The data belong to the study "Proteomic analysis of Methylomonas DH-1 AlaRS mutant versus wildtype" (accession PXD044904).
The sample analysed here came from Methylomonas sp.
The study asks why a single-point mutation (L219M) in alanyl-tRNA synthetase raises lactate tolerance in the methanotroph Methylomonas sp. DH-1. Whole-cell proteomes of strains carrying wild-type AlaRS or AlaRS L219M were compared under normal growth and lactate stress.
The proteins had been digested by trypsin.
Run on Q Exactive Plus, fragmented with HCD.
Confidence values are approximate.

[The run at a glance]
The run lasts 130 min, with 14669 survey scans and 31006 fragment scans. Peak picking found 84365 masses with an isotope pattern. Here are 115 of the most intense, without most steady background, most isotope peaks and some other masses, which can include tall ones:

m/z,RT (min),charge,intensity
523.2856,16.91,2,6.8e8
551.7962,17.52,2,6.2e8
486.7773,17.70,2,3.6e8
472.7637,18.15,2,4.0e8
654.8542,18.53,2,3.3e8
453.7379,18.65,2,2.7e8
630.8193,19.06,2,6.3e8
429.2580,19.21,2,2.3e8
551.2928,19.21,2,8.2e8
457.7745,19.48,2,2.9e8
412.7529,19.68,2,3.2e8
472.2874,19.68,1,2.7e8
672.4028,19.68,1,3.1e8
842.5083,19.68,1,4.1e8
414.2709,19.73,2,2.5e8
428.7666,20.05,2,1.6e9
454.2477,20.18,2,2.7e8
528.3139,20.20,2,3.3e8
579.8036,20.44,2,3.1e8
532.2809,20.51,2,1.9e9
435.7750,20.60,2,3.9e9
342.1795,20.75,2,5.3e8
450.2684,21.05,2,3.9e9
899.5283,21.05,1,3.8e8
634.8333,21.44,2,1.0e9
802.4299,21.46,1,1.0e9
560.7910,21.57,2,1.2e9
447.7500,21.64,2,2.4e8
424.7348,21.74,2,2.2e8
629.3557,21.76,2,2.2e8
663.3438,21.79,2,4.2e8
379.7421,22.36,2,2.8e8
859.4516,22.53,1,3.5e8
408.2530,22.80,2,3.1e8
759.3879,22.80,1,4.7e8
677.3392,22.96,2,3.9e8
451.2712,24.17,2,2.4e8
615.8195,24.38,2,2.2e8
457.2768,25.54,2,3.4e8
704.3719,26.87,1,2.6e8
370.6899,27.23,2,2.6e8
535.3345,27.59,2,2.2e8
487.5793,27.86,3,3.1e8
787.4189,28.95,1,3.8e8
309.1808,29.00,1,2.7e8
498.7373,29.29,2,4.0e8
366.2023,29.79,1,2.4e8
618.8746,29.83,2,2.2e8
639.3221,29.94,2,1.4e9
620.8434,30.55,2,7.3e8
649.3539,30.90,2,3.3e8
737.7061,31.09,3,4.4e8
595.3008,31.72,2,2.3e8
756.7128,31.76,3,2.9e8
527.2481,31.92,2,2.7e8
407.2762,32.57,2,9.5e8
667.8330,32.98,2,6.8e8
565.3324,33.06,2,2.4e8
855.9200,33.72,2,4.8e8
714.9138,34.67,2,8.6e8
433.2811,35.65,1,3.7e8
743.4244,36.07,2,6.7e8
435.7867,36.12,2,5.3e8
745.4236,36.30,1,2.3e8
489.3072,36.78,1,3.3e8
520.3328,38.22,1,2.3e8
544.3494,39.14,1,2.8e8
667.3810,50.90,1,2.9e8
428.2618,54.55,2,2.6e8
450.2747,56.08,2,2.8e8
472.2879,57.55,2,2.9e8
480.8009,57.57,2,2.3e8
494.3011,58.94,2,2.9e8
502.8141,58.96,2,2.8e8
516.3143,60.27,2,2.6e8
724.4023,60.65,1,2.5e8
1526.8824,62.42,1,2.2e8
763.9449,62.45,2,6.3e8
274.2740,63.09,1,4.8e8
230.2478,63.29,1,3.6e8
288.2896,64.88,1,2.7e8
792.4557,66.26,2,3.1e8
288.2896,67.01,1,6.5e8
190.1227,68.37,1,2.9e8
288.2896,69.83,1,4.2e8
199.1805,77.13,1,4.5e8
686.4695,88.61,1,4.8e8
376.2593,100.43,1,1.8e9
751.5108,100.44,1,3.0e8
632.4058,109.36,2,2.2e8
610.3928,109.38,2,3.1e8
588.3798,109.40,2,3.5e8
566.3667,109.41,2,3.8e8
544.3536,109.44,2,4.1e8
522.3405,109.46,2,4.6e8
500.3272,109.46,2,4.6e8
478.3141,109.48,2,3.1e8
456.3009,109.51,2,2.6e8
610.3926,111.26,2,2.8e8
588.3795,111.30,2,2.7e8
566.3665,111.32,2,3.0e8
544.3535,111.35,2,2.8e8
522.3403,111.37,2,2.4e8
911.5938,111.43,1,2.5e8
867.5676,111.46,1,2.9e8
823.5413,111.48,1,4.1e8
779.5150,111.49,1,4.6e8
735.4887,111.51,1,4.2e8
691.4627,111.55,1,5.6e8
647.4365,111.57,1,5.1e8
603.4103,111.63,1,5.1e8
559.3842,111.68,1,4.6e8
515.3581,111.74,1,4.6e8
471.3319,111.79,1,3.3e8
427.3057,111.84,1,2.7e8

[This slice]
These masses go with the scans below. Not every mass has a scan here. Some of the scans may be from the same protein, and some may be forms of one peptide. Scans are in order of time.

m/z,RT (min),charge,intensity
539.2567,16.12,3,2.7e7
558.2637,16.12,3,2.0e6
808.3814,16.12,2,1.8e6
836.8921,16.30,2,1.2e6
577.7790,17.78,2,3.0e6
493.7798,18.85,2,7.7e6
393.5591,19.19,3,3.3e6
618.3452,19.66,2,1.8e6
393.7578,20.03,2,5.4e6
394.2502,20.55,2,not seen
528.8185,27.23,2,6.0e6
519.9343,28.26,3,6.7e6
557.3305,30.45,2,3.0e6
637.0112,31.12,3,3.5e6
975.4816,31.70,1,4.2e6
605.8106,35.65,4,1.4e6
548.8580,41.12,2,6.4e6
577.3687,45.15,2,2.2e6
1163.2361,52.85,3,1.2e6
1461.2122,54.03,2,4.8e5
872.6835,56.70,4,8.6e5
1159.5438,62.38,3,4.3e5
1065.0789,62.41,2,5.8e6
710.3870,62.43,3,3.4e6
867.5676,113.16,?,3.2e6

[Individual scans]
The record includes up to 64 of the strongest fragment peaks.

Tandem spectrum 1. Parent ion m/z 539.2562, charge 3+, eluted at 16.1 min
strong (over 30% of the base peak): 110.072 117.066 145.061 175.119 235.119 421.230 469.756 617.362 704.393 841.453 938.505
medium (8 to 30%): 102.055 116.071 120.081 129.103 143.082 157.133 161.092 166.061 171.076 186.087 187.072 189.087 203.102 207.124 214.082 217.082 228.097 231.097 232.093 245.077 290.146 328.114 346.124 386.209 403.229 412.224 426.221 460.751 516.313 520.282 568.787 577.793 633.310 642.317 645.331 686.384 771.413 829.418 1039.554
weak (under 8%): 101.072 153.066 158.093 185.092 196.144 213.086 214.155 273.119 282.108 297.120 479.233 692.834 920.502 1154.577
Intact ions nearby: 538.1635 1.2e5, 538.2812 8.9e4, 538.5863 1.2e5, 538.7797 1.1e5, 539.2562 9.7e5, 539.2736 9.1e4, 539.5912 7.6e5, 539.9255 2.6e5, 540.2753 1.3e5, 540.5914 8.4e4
What it could be:
* SGSTEDTPHSTIIDR (confidence 99%)
Protein: 2-oxoglutarate dehydrogenase E1 component (sucA, A0A291IK60, Methylomonas koyamae)
Marked peaks:
ion	m/z
y6	704.39
b2	145.06
y1	175.12
y8	938.51
a2	117.07
y8++	469.76
y7++	421.23
int(PH)	235.12
imm H	110.07
y7	841.45
y5	617.36
y8-H2O++	460.75
int(ST-H2O)	171.08
y11-H2O++	633.31
y7-H2O++	412.22
y3	403.23
int(ST)	189.09
b3	232.09
y4	516.31
int(PH-CO)	207.12
int(ST-CO)	161.09
int(TE)	231.10
int(TE-CO)	203.10
int(TED)	346.12
b3-H2O	214.08
y10++	577.79
imm E	102.06
y11++	642.32
int(DT)	217.08
y2	290.15
int(ED)	245.08
y6-H2O	686.38
y10-H2O++	568.79
int(TED-H2O)	328.11
y9++	520.28
y9	1039.55
y10	1154.58
y2-NH3	273.12
int(TE-H2O)	213.09
y1-NH3	158.09
y8-H2O	920.50
y12++	692.83

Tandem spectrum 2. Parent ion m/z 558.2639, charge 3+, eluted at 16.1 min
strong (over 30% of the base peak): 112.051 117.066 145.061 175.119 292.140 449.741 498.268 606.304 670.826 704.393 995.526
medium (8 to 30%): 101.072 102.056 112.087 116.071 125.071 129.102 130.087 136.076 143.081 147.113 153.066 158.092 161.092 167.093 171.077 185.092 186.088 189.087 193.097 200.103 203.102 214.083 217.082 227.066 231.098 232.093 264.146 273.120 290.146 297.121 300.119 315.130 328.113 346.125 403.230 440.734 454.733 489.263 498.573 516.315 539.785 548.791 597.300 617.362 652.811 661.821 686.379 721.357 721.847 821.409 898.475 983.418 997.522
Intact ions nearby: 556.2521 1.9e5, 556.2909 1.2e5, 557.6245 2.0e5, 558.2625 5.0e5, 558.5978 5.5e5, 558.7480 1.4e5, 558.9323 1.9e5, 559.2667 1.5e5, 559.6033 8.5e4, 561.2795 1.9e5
Relative to scan 1, this peptide measures about 57.02 Da heavier. Recurring here: that scan's b2, b3, y1, y2, y3, y4, y5 and y6. Shifted by that mass, divided by the ion's charge: scan 1's y7 to 898.48, y7++ to 449.74, y8 to 995.53, y8++ to 498.27, y9++ to 548.79.
What it could be:
* SGSTEDTPH(cam)STIIDR (confidence 90%)
Protein: 2-oxoglutarate dehydrogenase E1 component (sucA, A0A291IK60, Methylomonas koyamae)
Marked peaks:
ion	m/z
y8++	498.27
y1	175.12
b2	145.06
y6	704.39
a2	117.07
y8	995.53
y7++	449.74
int(PH(cam))	292.14
y11++	670.83
y10++	606.30
y11-H2O++	661.82
int(ST-H2O)	171.08
y7	898.48
y5	617.36
y9++	548.79
b3	232.09
y10-H2O++	597.30
imm E	102.06
y12++	721.36
y3	403.23
int(ST-CO)	161.09
y8-H2O++	489.26
int(ST)	189.09
int(TE-CO)	203.10
b3-H2O	214.08
int(TE)	231.10
y2	290.15
y7-H2O++	440.73
y4	516.32
y1-NH3	158.09
imm R-NH3	112.09
int(DT)	217.08
y9-H2O++	539.79
int(TED)	346.13
int(PH(cam)-CO)	264.15
b4-H2O	315.13
y6-H2O	686.38
int(TED-H2O)	328.11
y2-NH3	273.12

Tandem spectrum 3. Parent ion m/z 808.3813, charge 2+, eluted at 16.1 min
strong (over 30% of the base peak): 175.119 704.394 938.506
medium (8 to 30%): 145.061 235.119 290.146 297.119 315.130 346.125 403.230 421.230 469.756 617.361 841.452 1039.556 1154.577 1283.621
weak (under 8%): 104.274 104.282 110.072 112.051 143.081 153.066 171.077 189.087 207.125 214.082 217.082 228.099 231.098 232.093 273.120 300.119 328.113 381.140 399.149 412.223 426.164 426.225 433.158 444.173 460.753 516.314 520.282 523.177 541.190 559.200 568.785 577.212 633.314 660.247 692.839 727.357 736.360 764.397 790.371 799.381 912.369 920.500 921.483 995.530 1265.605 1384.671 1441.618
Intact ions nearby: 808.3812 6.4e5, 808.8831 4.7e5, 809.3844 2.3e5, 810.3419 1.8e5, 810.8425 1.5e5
Same neutral mass as scan 1, in a different charge state and at about the same time. Recurring here: that scan's y7, y7++, y8, y8++, y9, y9++, y10 and y12++.
What it could be:
* SGSTEDTPHSTIIDR (confidence 99%)
Protein: 2-oxoglutarate dehydrogenase E1 component (sucA, A0A291IK60, Methylomonas koyamae)
Marked peaks:
ion	m/z
y8	938.51
y1	175.12
y6	704.39
y10	1154.58
y9	1039.56
y7	841.45
b4-H2O	315.13
y8++	469.76
y3	403.23
y5	617.36
y7++	421.23
y11	1283.62
int(PH)	235.12
b2	145.06
int(TED)	346.13
y2	290.15
b3	232.09
int(ST-H2O)	171.08
y4	516.31
b3-H2O	214.08
parent-H2O++	799.38
b5-H2O	444.17
int(ST)	189.09
y8-H2O	920.50
y8-H2O++	460.75
int(TE)	231.10
int(TED-H2O)	328.11
y8-NH3	921.48
y7-H2O++	412.22
y12++	692.84
imm H	110.07
int(DT)	217.08
b7-H2O	660.25
y11-H2O	1265.61
b6-H2O	559.20
b9	912.37
y13++	736.36
y12	1384.67
y10-H2O++	568.79
y2-NH3	273.12
int(STED)	433.16
b6	577.21
y9++	520.28
y11-H2O++	633.31
int(PH-CO)	207.13

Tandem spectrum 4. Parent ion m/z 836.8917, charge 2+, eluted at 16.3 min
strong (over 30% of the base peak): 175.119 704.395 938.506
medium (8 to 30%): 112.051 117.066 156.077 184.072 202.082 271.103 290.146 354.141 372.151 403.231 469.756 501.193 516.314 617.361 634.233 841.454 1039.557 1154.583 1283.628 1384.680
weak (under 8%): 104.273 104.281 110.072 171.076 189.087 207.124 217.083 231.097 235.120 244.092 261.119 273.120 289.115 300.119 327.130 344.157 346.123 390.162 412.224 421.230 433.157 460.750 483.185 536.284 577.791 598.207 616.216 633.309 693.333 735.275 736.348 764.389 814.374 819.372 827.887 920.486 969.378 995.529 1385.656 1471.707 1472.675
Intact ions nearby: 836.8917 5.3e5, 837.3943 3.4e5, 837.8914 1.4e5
Same neutral mass as scan 2, at another charge and at about the same time. A modification may sit on another residue here, which would move the fragments between the two sites. The peaks in common include scan 2's y1, y2, y3, y4, y5 and y6.
What it could be:
* (cam)-SGSTEDTPHSTIIDR (confidence 75%)
* none of these (confidence 25%)
Protein: 2-oxoglutarate dehydrogenase E1 component (sucA, A0A291IK60, Methylomonas koyamae), if the peptide is right
Marked peaks:
ion	m/z
y8	938.51
y1	175.12
y6	704.40
b2	202.08
y9	1039.56
b4-H2O	372.15
y10	1154.58
b2-H2O	184.07
y11	1283.63
y7	841.45
y3	403.23
a1	117.07
y5	617.36
y8++	469.76
y2	290.15
y4	516.31
b6	634.23
b5-H2O	501.19
y12	1384.68
b3-H2O	271.10
y7++	421.23
int(PH)	235.12
y13	1471.71
int(TED)	346.12
parent-H2O++	827.89
int(PH-CO)	207.12
b7	735.28
int(TE)	231.10
imm H	110.07
y8-H2O	920.49
a3	261.12
int(ST-H2O)	171.08
b3	289.12
b4	390.16
int(STED)	433.16
int(ST)	189.09
y2-NH3	273.12
y7-H2O++	412.22
int(DT)	217.08
y11-H2O++	633.31
b6-H2O	616.22
y13++	736.35
int(PHSTI)	536.28
y10++	577.79
y8-H2O++	460.75

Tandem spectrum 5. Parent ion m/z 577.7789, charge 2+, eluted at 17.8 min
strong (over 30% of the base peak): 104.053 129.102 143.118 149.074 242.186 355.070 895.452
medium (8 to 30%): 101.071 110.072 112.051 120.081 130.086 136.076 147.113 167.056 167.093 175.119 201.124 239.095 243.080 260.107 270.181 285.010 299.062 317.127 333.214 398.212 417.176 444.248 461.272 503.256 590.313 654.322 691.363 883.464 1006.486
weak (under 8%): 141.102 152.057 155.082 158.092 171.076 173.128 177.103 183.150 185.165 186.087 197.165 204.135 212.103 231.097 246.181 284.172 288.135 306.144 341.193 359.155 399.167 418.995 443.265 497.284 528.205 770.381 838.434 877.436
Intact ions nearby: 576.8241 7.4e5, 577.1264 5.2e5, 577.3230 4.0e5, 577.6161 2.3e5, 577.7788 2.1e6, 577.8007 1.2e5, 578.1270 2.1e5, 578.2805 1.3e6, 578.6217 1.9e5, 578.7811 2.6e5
What it could be:
* MQGFTEQSVK (confidence 99%)
Protein: 2-oxoglutarate dehydrogenase E1 component (sucA, A0A291IK60, Methylomonas koyamae)
Marked peaks:
ion	m/z
imm M	104.05
y8	895.45
y1-H2O	129.10
imm F	120.08
y1	147.11
b2	260.11
y6	691.36
imm Q	101.07
b2-NH3	243.08
y3	333.21
y1-NH3	130.09
y4	461.27
y9-NH3	1006.49
y5	590.31
b3	317.13
y9-H2O++	503.26
y4-NH3	444.25
y7	838.43
int(TEQ)	359.16
y2	246.18
int(GFT)	306.14
y4-H2O	443.27
int(GFT-H2O)	288.14
y8-H2O	877.44

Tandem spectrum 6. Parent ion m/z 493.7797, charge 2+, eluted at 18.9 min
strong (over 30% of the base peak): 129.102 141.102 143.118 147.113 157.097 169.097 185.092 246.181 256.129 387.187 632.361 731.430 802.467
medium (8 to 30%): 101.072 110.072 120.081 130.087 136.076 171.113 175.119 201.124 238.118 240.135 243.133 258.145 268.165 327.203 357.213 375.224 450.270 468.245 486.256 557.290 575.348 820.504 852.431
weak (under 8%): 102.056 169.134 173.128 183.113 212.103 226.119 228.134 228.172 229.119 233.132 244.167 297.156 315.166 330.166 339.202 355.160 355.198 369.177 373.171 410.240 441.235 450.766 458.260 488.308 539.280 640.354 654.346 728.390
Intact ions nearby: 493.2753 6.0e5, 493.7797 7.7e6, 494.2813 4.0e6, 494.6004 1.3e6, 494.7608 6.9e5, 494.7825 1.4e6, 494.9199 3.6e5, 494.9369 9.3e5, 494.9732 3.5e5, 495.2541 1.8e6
What it could be:
* SPVQFRPR (confidence 25%)
* IGPAISSVDK (confidence 15%)
* none of these (confidence 60%)
Protein: Diguanylate cyclase (A1356_15745, A0AA91DB62, Methylomonas koyamae), if the peptide is right
Marked peaks (first sequence):
ion	m/z
a2	157.10
b2	185.09
y6	802.47
imm F	120.08
y1	175.12
imm Q	101.07
y7++	450.27
y4	575.35

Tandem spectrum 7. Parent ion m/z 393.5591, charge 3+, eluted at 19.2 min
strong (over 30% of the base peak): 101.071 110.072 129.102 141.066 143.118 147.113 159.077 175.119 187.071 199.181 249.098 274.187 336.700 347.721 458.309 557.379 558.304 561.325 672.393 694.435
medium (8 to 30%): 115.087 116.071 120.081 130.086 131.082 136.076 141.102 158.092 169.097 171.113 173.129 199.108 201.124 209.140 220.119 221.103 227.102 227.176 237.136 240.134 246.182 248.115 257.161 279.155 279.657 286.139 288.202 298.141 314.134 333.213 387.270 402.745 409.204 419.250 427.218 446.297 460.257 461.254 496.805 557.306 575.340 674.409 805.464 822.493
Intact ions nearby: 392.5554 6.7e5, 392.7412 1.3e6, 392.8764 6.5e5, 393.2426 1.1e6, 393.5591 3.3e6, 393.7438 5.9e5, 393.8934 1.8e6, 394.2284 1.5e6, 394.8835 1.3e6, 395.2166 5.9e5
What it could be:
* ADGLQHVAIVR (confidence 99%)
Protein: 2-oxoglutarate dehydrogenase E1 component (sucA, A0A291IK60, Methylomonas koyamae)
Marked peaks:
ion	m/z
y5	557.38
y1	175.12
y4	458.31
imm H	110.07
y6	694.44
y2	274.19
int(GL-CO)	143.12
a2	159.08
imm Q	101.07
b2	187.07
y6++	347.72
y2-NH3	257.16
y3	387.27
y7	822.49
y1-NH3	158.09
int(HV-CO)	209.14
y7-NH3	805.46
int(GL)	171.11
int(HV)	237.14
int(DGL)	286.14
y9++	496.81

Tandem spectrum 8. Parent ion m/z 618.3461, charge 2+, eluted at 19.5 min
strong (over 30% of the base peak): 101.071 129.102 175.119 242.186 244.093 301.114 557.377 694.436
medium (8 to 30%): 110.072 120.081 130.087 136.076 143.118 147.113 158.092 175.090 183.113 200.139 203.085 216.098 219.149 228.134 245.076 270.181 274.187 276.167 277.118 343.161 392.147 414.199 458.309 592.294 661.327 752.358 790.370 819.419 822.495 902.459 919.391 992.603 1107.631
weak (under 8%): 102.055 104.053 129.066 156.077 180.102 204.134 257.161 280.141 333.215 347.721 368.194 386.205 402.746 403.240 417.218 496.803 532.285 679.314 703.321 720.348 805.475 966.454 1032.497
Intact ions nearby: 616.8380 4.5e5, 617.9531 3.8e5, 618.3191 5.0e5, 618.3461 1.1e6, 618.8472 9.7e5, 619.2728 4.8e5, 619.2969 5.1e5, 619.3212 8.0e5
Against scan 7, the neutral mass is about 57.02 Da heavier. The peaks in common include that scan's y1, y2, y4, y5, y6, y6++, y7 and y9++. Moved by the same mass: that scan's b2 to 244.09.
What it could be:
* (cam)-ADGLQHVAIVR (confidence 90%)
Protein: 2-oxoglutarate dehydrogenase E1 component (sucA, A0A291IK60, Methylomonas koyamae)
Marked peaks:
ion	m/z
a1	101.07
b3	301.11
y6	694.44
b2	244.09
y1	175.12
y5	557.38
y7	822.50
y4	458.31
imm H	110.07
a2	216.10
y9	992.60
y10	1107.63
y2	274.19
b4	414.20
y1-NH3	158.09
y7-NH3++	403.24
b1	129.07
y7-NH3	805.48
y9++	496.80
b6	679.31
y2-NH3	257.16
a4	386.21
y6++	347.72

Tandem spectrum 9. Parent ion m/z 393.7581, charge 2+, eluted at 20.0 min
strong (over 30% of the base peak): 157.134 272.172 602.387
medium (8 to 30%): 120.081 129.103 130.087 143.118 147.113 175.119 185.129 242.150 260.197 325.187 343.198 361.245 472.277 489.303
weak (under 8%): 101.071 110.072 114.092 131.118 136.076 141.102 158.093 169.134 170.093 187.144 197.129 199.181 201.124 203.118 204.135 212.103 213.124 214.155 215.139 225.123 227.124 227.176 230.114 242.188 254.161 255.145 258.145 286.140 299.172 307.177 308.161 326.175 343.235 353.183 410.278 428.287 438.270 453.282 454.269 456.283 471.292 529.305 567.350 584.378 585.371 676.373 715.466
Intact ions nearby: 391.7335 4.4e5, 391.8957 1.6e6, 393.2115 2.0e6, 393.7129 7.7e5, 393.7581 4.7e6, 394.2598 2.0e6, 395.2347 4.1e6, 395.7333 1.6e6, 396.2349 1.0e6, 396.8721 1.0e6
What it could be:
* AILQTLK (confidence 90%)
* AIIQTIK (confidence 10%)
Protein: 2-oxoglutarate dehydrogenase E1 component (sucA, A0A291IK60, Methylomonas koyamae)
Marked peaks (first sequence):
ion	m/z
a2	157.13
y5	602.39
y3	361.25
int(LQ)	242.15
y1	147.11
int(LQT)	343.20
b2	185.13
int(LQT-H2O)	325.19
y1-H2O	129.10
y2	260.20
y4-NH3	472.28
y1-NH3	130.09
y4	489.30
y4-H2O	471.29
int(TL-CO)	187.14
y5-H2O	584.38
int(QT-H2O)	212.10
int(IL-CO)	199.18
y3-H2O	343.24
int(QT)	230.11
y6	715.47
int(TL)	215.14
int(ILQT)	456.28
int(LQ-CO)	214.16
imm Q	101.07
int(IL)	227.18
y2-H2O	242.19
int(TL-H2O)	197.13

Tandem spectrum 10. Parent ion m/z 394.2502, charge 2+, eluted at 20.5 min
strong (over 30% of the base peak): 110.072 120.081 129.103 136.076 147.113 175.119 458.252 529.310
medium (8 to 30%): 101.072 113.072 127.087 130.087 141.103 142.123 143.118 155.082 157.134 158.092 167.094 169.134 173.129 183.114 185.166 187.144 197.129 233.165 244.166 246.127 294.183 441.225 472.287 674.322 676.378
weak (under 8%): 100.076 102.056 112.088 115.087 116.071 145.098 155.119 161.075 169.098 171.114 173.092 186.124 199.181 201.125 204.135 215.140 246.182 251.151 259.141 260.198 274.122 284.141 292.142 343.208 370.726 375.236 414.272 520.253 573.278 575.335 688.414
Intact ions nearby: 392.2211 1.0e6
What it could be:
* VLLDTVK (confidence 70%)
* none of these (confidence 30%)
Protein: Diguanylate cyclase (A1356_15745, A0AA91DB62, Methylomonas koyamae), if the peptide is right
Marked peaks:
ion	m/z
y1-H2O	129.10
y1	147.11
y1-NH3	130.09
a2	185.17
y2	246.18
y6	688.41
y5	575.34

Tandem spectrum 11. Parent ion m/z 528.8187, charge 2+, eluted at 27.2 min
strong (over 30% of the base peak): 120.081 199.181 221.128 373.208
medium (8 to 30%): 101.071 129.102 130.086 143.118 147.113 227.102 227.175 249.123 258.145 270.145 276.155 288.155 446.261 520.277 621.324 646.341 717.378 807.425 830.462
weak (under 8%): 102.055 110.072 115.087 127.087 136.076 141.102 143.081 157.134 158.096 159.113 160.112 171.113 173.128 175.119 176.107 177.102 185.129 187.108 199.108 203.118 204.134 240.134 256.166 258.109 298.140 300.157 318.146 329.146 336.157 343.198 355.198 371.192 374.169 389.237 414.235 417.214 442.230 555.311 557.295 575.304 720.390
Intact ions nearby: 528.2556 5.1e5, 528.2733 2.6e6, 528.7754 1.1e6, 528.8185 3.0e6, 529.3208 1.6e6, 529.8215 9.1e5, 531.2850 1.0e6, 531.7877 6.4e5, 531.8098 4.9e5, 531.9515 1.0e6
What it could be:
* LLIAAEGLEK (confidence 99%)
Protein: 2-oxoglutarate dehydrogenase E1 component (sucA, A0A291IK60, Methylomonas koyamae)
Marked peaks:
ion	m/z
a2	199.18
b2	227.18
y7	717.38
y8	830.46
y1	147.11
y4	446.26
y1-H2O	129.10
y6	646.34
y2	276.16
y1-NH3	130.09
y2-H2O	258.15
y5++	288.16
y5	575.30
int(AAEG)	329.15
int(AEG)	258.11
int(AEGL)	371.19
y5-H2O	557.30
imm E	102.06
int(IAA)	256.17
y3	389.24
int(EGL)	300.16
Likely interfering peptide: TFSVTFPEK (2+), giving b2 249.12, b3 336.16, y3 373.21, y4 520.28, y5 621.32, y6 720.39, y7 807.43

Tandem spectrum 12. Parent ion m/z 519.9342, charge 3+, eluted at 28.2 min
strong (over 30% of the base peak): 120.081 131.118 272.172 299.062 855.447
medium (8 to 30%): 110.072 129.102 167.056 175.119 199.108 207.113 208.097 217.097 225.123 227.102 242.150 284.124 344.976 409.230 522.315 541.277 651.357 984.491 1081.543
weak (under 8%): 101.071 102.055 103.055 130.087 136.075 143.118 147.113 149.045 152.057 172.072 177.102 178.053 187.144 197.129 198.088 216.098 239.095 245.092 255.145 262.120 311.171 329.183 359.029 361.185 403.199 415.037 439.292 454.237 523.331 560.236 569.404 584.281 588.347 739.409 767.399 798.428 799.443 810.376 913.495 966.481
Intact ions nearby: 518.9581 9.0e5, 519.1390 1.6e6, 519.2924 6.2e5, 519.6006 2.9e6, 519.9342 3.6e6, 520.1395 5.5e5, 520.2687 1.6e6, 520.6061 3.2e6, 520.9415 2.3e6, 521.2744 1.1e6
What it could be:
* LQSFPEGFELHPR at M+1 (confidence 99%)
Protein: 2-oxoglutarate dehydrogenase E1 component (sucA, A0A291IK60, Methylomonas koyamae)
Marked peaks:
ion	m/z
imm F	120.08
y7	855.45
y2	272.17
y8	984.49
int(PE-CO)	199.11
y9	1081.54
y9++	541.28
y4	522.32
b2	242.15
int(PE)	227.10
y1	175.12
y5	651.36
y3	409.23
b2-NH3	225.12
imm H	110.07
int(PEG)	284.12
y6	798.43
b3-H2O	311.17
imm E	102.06
imm Q	101.07
int(QS-H2O)	198.09
b3	329.18
int(PEGFE)	560.24
y8-H2O	966.48
int(QS)	216.10
y2-NH3	255.15

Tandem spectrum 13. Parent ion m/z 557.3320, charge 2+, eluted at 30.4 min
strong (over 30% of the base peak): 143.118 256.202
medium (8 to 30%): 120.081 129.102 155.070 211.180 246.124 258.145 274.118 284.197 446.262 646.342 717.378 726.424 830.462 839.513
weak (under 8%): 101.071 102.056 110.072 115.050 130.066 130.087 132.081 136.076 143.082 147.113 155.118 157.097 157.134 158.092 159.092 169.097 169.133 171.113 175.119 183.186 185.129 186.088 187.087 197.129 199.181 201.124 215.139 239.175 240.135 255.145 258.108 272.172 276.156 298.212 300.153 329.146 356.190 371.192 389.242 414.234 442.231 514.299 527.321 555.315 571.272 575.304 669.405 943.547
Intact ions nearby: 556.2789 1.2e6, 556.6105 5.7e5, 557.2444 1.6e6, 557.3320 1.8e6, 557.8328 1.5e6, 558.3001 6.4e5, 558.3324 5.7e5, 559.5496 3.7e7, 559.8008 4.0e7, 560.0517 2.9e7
Relative to scan 11, the neutral mass is about 57.03 Da heavier. Shared peaks include scan 11's y1, y2, y3, y4, y5, y6, y7 and y8. Shifted by that mass: that scan's b2 to 284.20.
What it could be:
* (cam)-LLIAAEGLEK (confidence 85%)
* none of these (confidence 15%)
Protein: 2-oxoglutarate dehydrogenase E1 component (sucA, A0A291IK60, Methylomonas koyamae)
Marked peaks:
ion	m/z
a1	143.12
a2	256.20
y8	830.46
y7	717.38
b2	284.20
y4	446.26
y1-H2O	129.10
y6	646.34
y2-H2O	258.15
y1	147.11
y5	575.30
y2	276.16
y9	943.55
int(IA)	185.13
int(AEG)	258.11
int(AAEG)	329.15
y1-NH3	130.09
y3	389.24
int(AEGL)	371.19
int(EGL)	300.15
b1	171.11
imm E	102.06
int(AA)	143.08
int(LIA)	298.21
int(IA-CO)	157.13

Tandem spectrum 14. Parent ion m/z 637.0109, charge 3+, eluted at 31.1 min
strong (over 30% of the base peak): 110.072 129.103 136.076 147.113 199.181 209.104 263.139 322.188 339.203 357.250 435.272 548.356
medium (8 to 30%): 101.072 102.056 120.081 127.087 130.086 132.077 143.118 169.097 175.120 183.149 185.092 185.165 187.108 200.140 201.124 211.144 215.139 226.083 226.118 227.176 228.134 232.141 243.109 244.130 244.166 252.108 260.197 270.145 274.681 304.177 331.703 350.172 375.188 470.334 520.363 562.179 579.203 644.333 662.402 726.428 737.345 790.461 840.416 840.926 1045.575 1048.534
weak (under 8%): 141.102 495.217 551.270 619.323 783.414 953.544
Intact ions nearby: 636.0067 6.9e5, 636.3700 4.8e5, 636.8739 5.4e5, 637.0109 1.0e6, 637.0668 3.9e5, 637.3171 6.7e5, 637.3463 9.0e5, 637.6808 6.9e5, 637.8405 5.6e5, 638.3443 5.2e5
What it could be:
* HAILLNQAN(deam)GENYIPLK (confidence 80%)
* HAILLNQANGEN(deam)YIPLK (confidence 10%)
Protein: 2-oxoglutarate dehydrogenase E1 component (sucA, A0A291IK60, Methylomonas koyamae)
Marked peaks (first sequence):
ion	m/z
y3	357.25
b4	435.27
b3	322.19
int(IL-CO)	199.18
imm H	110.07
b5	548.36
b2	209.10
y1-H2O	129.10
imm Y	136.08
y1	147.11
imm Q	101.07
int(IP-CO)	183.15
b6	662.40
int(IL)	227.18
y1-NH3	130.09
int(LN)	228.13
int(IP)	211.14
y9	1048.53
b3-H2O	304.18
y2	260.20
imm E	102.06
int(NQ)	243.11
y4	470.33
b5++	274.68
b7	790.46
a5	520.36
b6++	331.70
int(LN-CO)	200.14

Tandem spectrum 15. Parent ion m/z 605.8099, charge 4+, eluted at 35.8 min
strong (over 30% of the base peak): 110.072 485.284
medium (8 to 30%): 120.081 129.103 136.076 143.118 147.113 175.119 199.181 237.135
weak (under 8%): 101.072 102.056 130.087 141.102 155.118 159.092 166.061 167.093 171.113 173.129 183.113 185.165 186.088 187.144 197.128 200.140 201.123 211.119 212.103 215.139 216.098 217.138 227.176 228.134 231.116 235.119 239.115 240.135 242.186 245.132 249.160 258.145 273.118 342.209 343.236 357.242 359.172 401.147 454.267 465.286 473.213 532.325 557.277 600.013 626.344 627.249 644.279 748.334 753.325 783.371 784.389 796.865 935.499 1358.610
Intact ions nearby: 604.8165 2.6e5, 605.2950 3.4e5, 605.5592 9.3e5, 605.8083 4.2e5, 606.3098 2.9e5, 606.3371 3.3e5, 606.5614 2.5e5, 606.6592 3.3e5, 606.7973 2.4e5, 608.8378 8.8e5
What it could be:
* LSGLVMLLPHGFEGQGPEHSSAR at M+1 (confidence 90%)
Protein: 2-oxoglutarate dehydrogenase E1 component (sucA, A0A291IK60, Methylomonas koyamae)
Marked peaks:
ion	m/z
imm H	110.07
imm F	120.08
y1	175.12
y15++	796.87
imm E	102.06
b3	258.15
a2	173.13
y14++	748.33
b3-H2O	240.14
imm Q	101.07
b2	201.12
y13	1358.61
b2-H2O	183.11
y5	557.28
y7	783.37

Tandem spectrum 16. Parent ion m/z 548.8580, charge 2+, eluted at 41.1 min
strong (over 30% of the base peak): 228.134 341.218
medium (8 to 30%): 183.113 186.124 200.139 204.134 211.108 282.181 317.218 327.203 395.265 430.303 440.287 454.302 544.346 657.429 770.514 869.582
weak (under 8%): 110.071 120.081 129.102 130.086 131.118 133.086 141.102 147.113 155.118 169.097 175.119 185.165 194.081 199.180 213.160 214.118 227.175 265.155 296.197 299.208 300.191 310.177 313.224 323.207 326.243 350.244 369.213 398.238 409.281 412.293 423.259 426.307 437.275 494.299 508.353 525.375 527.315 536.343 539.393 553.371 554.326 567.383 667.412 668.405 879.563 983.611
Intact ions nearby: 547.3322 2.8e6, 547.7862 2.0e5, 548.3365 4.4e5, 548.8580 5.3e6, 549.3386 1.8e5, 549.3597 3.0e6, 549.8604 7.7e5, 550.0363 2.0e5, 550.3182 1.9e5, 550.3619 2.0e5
What it could be:
* LNVLINILGK (confidence 99%)
Protein: 2-oxoglutarate dehydrogenase E1 component (sucA, A0A291IK60, Methylomonas koyamae)
Marked peaks:
ion	m/z
b2	228.13
int(LIN)	341.22
y6	657.43
b2-NH3	211.11
y3	317.22
b3	327.20
y2	204.13
a2	200.14
y7	770.51
y5	544.35
y2-H2O	186.12
int(LINI)	454.30
b4	440.29
y4	430.30
y8	869.58
y1-H2O	129.10
int(LI)	227.18
int(VL)	213.16
y1	147.11
b3-NH3	310.18
int(NV)	214.12
b5	553.37
int(VL-CO)	185.17
int(LI-CO)	199.18
y1-NH3	130.09
a3	299.21
int(NILG)	398.24
b4-NH3	423.26
y5-NH3	527.32
int(VLI)	326.24
b5-NH3	536.34
b6	667.41
a5	525.38
y3-NH3	300.19
y4-H2O	412.29

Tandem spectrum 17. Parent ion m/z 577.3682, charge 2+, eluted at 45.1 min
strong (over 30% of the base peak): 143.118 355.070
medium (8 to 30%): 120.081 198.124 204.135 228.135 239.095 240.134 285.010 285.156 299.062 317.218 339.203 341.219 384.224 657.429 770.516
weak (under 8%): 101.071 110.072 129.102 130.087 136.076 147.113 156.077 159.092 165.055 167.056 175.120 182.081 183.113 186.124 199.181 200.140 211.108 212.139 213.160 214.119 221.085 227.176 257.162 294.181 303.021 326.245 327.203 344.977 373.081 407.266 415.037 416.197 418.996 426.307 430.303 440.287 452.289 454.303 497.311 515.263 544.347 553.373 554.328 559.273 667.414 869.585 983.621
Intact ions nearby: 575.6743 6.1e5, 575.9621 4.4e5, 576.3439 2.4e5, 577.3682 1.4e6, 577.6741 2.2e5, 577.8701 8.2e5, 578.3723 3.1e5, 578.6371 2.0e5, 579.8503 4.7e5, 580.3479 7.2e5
Compared with scan 16, this peptide measures about 57.02 Da heavier. Shared peaks include scan 16's y1, y2, y3, y4, y5, y6, y7 and y8. Shifted by that mass: scan 16's b2 to 285.16, b3 to 384.22, b4 to 497.31.
What it could be:
* (cam)-LNVLINILGK (confidence 90%)
Protein: 2-oxoglutarate dehydrogenase E1 component (sucA, A0A291IK60, Methylomonas koyamae)
Marked peaks:
ion	m/z
a1	143.12
b2	285.16
int(LIN)	341.22
int(IN)	228.14
y2	204.14
y3	317.22
y6	657.43
y7	770.52
b3	384.22
int(NVL)	327.20
y5	544.35
y1-H2O	129.10
int(NVLI)	440.29
int(IN-CO)	200.14
int(LINI)	454.30
y2-H2O	186.12
y8	869.59
int(NV)	214.12
y4	430.30
y1	147.11
int(LI-CO)	199.18
int(LI)	227.18
int(VL)	213.16
y9	983.62
a2	257.16
b4	497.31
y1-NH3	130.09
int(VLI)	326.25

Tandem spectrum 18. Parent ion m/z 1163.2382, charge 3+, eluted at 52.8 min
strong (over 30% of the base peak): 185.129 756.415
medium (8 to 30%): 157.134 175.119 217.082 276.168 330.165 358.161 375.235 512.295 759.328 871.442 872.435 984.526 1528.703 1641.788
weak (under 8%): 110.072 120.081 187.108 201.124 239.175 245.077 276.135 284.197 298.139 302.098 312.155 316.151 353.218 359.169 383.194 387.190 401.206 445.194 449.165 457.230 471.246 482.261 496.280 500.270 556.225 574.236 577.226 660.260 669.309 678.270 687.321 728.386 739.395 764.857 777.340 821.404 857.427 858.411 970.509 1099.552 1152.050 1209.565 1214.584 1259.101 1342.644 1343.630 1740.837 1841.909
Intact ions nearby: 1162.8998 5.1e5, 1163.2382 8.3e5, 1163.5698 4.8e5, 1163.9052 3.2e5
What it could be:
* LAVSELDELVN(deam)GEFQTVIGEQDDIDPFHVTR at M+1 (confidence 90%)
Protein: 2-oxoglutarate dehydrogenase E1 component (sucA, A0A291IK60, Methylomonas koyamae)
Marked peaks:
ion	m/z
y6	756.42
b2	185.13
y13	1528.70
y14	1641.79
y7	871.44
int(ELD)	358.16
y4	512.30
y2	276.17
int(SEL)	330.17
a2	157.13
y3	375.24
int(SE)	217.08
y8	984.53
y1	175.12
y9	1099.55
b3	284.20
int(SEL-H2O)	312.16
y21++	1209.57
b5	500.27
int(N(deam)GE)	302.10
y10	1214.58
imm F	120.08
int(DE)	245.08
y11	1342.64
b8	857.43
b5-H2O	482.26
y20++	1152.05
int(VSE-H2O)	298.14
int(VS)	187.11
imm H	110.07
int(SELD)	445.19
int(N(deam)GEF)	449.17
b9	970.51
int(FQ)	276.14
y14++	821.40
int(LDEL)	471.25
y16	1841.91
y13++	764.86
int(VSE)	316.15
y22++	1259.10
int(AVSE)	387.19
int(TV)	201.12
b7	728.39
b4-H2O	353.22
int(DELV)	457.23
y6-NH3	739.40

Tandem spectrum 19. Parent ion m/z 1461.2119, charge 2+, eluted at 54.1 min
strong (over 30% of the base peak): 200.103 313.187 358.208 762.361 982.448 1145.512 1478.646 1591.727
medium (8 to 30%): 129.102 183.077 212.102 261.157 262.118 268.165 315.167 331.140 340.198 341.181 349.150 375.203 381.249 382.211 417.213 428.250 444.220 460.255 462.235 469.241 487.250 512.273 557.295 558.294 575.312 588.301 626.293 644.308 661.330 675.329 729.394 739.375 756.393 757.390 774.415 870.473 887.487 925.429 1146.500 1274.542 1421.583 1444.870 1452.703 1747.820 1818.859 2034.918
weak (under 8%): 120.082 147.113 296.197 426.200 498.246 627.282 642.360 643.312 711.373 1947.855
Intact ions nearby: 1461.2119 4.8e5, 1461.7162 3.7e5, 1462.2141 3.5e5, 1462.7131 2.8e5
What it could be:
* AQIFNSLLSEAGVLGFEYGYSSTEPNK (confidence 99%)
Protein: 2-oxoglutarate dehydrogenase E1 component (sucA, A0A291IK60, Methylomonas koyamae)
Marked peaks:
ion	m/z
y3	358.21
b2	200.10
b3	313.19
y7	762.36
y13	1478.65
y9	982.45
y14	1591.73
y10	1145.51
y6	675.33
y2	261.16
int(PN)	212.10
y16	1747.82
y17	1818.86
y4-H2O	469.24
y11	1274.54
y19	2034.92
b6	661.33
b7-NH3	757.39
y3-NH3	341.18
y8	925.43
b6-NH3	644.31
b7	774.42
int(FN)	262.12
int(FNS)	349.15
y5	588.30
y4	487.25
int(IFNS)	462.24
b8-NH3	870.47
int(IFN)	375.20
y1-H2O	129.10
b4	460.26
y3-H2O	340.20
int(FNS-H2O)	331.14
int(NSL)	315.17
b2-NH3	183.08
parent-NH3++	1452.70
int(NSLL)	428.25
imm F	120.08
y1	147.11

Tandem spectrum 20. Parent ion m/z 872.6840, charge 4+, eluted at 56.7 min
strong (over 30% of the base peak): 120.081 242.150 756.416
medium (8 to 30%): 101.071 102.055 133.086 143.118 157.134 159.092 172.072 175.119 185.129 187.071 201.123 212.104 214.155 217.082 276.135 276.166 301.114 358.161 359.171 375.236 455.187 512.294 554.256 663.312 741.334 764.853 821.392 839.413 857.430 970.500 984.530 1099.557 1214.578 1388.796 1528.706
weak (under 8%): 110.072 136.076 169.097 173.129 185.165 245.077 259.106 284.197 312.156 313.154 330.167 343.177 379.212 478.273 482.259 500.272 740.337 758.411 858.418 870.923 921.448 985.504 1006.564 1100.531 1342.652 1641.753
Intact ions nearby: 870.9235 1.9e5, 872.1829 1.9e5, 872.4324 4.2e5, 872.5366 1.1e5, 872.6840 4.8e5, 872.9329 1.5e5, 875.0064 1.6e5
What it could be:
* LAVSELDELVNGEFQTVIGEQDDIDPFHVTR at M+2 (confidence 95%)
Protein: 2-oxoglutarate dehydrogenase E1 component (sucA, A0A291IK60, Methylomonas koyamae)
Marked peaks:
ion	m/z
y6	756.42
imm F	120.08
b2	185.13
y14++	821.39
y13	1528.71
y13++	764.85
b8	857.43
int(FQ)	276.14
a2	157.13
y2	276.17
y3	375.24
int(NGE)	301.11
imm Q	101.07
y10	1214.58
y1	175.12
y4	512.29
int(TV)	201.12
y9	1099.56
int(GE)	187.07
y8	984.53
b9	970.50
int(ELD)	358.16
int(NG)	172.07
y22+++	839.41
int(SE)	217.08
imm E	102.06
y11-NH3++	663.31
b5	500.27
y11	1342.65
int(DE)	245.08
y16++	921.45
int(TV-CO)	173.13
b5-H2O	482.26
imm H	110.07
y17++	985.50
b3	284.20
y15++	870.92
int(SEL-H2O)	312.16
int(SEL)	330.17

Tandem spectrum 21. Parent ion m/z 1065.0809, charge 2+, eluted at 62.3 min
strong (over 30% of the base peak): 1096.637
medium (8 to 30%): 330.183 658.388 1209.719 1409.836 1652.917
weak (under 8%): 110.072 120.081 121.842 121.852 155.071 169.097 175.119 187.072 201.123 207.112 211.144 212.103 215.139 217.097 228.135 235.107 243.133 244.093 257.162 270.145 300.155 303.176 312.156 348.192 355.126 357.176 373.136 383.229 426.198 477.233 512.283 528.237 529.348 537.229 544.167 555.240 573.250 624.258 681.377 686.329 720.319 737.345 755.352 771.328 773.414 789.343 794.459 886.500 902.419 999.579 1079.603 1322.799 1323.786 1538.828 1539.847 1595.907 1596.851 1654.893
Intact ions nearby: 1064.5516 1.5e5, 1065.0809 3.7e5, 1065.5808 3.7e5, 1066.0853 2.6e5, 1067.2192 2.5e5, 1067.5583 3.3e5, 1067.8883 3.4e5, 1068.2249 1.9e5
What it could be:
* FSLEGGESLIPILDELIQR (confidence 99%)
Protein: 2-oxoglutarate dehydrogenase E1 component (sucA, A0A291IK60, Methylomonas koyamae)
Marked peaks:
ion	m/z
y9	1096.64
y10	1209.72
y5	658.39
y12	1409.84
y15	1652.92
b3-H2O	330.18
imm F	120.08
y11	1322.80
y7	886.50
y1	175.12
int(LE)	243.13
int(SL)	201.12
b2	235.11
y6	773.41
y4	529.35
y14	1595.91
y2	303.18
int(EG)	187.07
int(PILDEL)	681.38
b8-H2O	789.34
int(EGG)	244.09
b9-H2O	902.42
int(EGGE)	373.14
y9-NH3	1079.60
int(LE-CO)	215.14
b2-H2O	217.10
b7	720.32
int(IP)	211.14
b3	348.19
b4	477.23
int(LEG)	300.16
a2	207.11
int(LEGG)	357.18
y8	999.58

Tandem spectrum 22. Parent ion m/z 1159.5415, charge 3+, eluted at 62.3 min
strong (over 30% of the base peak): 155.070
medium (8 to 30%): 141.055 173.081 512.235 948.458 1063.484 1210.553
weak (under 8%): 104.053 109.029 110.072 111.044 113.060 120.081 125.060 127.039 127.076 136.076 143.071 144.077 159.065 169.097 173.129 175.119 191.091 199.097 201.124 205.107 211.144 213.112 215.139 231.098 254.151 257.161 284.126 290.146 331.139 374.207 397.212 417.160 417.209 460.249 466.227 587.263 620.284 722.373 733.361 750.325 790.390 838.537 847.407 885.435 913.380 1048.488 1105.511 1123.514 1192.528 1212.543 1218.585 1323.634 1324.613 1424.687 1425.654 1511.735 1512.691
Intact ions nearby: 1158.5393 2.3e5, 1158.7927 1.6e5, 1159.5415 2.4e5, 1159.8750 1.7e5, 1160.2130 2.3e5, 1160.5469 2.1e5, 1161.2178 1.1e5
What it could be:
* TVPADLDPLYYGLTEADMSTLFDTGGLC(cam)GIDR (confidence 90%)
Protein: 2-oxoglutarate dehydrogenase E1 component (sucA, A0A291IK60, Methylomonas koyamae)
Marked peaks:
ion	m/z
int(PADLD)	512.24
y11	1210.55
y9	948.46
y10	1063.48
y1	175.12
y8	847.41
y5	620.28
y7	790.39
int(PAD)	284.13
a2	173.13
y12	1323.63
y4	460.25
y2	290.15
y13	1424.69
b2	201.12
imm Y	136.08
int(TEAD)	417.16
imm F	120.08
imm M	104.05
y6	733.36
int(PLY)	374.21
b5-H2O	466.23

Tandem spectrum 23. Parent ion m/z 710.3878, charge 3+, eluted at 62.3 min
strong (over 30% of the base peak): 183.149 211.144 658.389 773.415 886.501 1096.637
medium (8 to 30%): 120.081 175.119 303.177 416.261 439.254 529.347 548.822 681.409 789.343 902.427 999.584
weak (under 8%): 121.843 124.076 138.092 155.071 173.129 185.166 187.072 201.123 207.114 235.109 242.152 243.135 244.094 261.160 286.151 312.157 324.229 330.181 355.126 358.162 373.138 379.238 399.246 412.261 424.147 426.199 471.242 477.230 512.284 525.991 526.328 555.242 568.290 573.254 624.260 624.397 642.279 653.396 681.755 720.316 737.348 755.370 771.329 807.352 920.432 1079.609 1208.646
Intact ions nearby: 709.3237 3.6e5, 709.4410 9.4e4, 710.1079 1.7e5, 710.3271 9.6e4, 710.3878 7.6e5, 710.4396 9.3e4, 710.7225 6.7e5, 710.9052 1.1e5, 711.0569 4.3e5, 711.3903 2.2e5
The same neutral mass as scan 21, at another charge and at about the same time. The peaks in common include that scan's y1, y2, y4, y5, y6, y7, y8 and y9.
What it could be:
* FSLEGGESLIPILDELIQR (confidence 99%)
Protein: 2-oxoglutarate dehydrogenase E1 component (sucA, A0A291IK60, Methylomonas koyamae)
Marked peaks:
ion	m/z
y9	1096.64
y7	886.50
int(IP-CO)	183.15
y6	773.42
y5	658.39
int(IP)	211.14
y8	999.58
y1	175.12
y4	529.35
imm F	120.08
y3	416.26
y9++	548.82
b8-H2O	789.34
y2	303.18
b9-H2O	902.43
int(PILD)	439.25
int(LIP)	324.23
b9	920.43
b8	807.35
b3-H2O	330.18
int(LDE)	358.16
y2-NH3	286.15
int(SL)	201.12
int(ILDE)	471.24
int(EG)	187.07
b4	477.23
int(EGGE)	373.14
int(IQ)	242.15
b7	720.32
int(LE)	243.14
y9-NH3	1079.61
y11-NH3++	653.40
int(SL-CO)	173.13
int(EGG)	244.09
a2	207.11
b2	235.11

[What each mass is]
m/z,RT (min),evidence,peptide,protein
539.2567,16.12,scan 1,SGSTEDTPHSTIIDR,sucA
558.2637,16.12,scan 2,SGSTEDTPH(cam)STIIDR,sucA
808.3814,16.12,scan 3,SGSTEDTPHSTIIDR,sucA
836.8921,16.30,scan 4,(cam)-SGSTEDTPHSTIIDR (uncertain),"sucA, if the peptide is right"
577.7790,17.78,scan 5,MQGFTEQSVK,sucA
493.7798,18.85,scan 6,SPVQFRPR (only a guess),"Diguanylate cyclase (A0AA91DB62), if the peptide is right"
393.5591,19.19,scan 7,ADGLQHVAIVR,sucA
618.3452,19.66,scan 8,(cam)-ADGLQHVAIVR,sucA
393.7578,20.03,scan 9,AILQTLK,sucA
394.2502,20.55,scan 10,VLLDTVK (uncertain),"Diguanylate cyclase (A0AA91DB62), if the peptide is right"
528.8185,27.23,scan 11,LLIAAEGLEK,sucA
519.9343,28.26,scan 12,LQSFPEGFELHPR at M+1,sucA
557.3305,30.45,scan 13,(cam)-LLIAAEGLEK,sucA
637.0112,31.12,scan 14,HAILLNQAN(deam)GENYIPLK (uncertain),sucA
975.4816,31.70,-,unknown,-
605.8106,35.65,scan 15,LSGLVMLLPHGFEGQGPEHSSAR at M+1,sucA
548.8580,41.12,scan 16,LNVLINILGK,sucA
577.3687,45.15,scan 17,(cam)-LNVLINILGK,sucA
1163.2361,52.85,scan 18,LAVSELDELVN(deam)GEFQTVIGEQDDIDPFHVTR at M+1,sucA
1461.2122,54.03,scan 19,AQIFNSLLSEAGVLGFEYGYSSTEPNK,sucA
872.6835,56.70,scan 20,LAVSELDELVNGEFQTVIGEQDDIDPFHVTR at M+2,sucA
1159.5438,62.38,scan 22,TVPADLDPLYYGLTEADMSTLFDTGGLC(cam)GIDR,sucA
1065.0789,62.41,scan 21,FSLEGGESLIPILDELIQR,sucA
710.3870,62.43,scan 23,FSLEGGESLIPILDELIQR,sucA
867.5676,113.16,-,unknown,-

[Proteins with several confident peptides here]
- Scans 1, 2, 3, 5, 7, 8, 9, 11, 12, 13, 14, 15, 16, 17, 18, 19, 20, 21, 22 and 23: 13 peptides of 2-oxoglutarate dehydrogenase E1 component (sucA, A0A291IK60, Methylomonas koyamae). These scans cover residues 49-63, 78-87, 117-148, 153-159, 206-215, 227-245, 264-273, 565-577, 631-647, 656-682, 715-737, 790-820 and 838-848 of its 945 residues. Scan 4 may belong here too.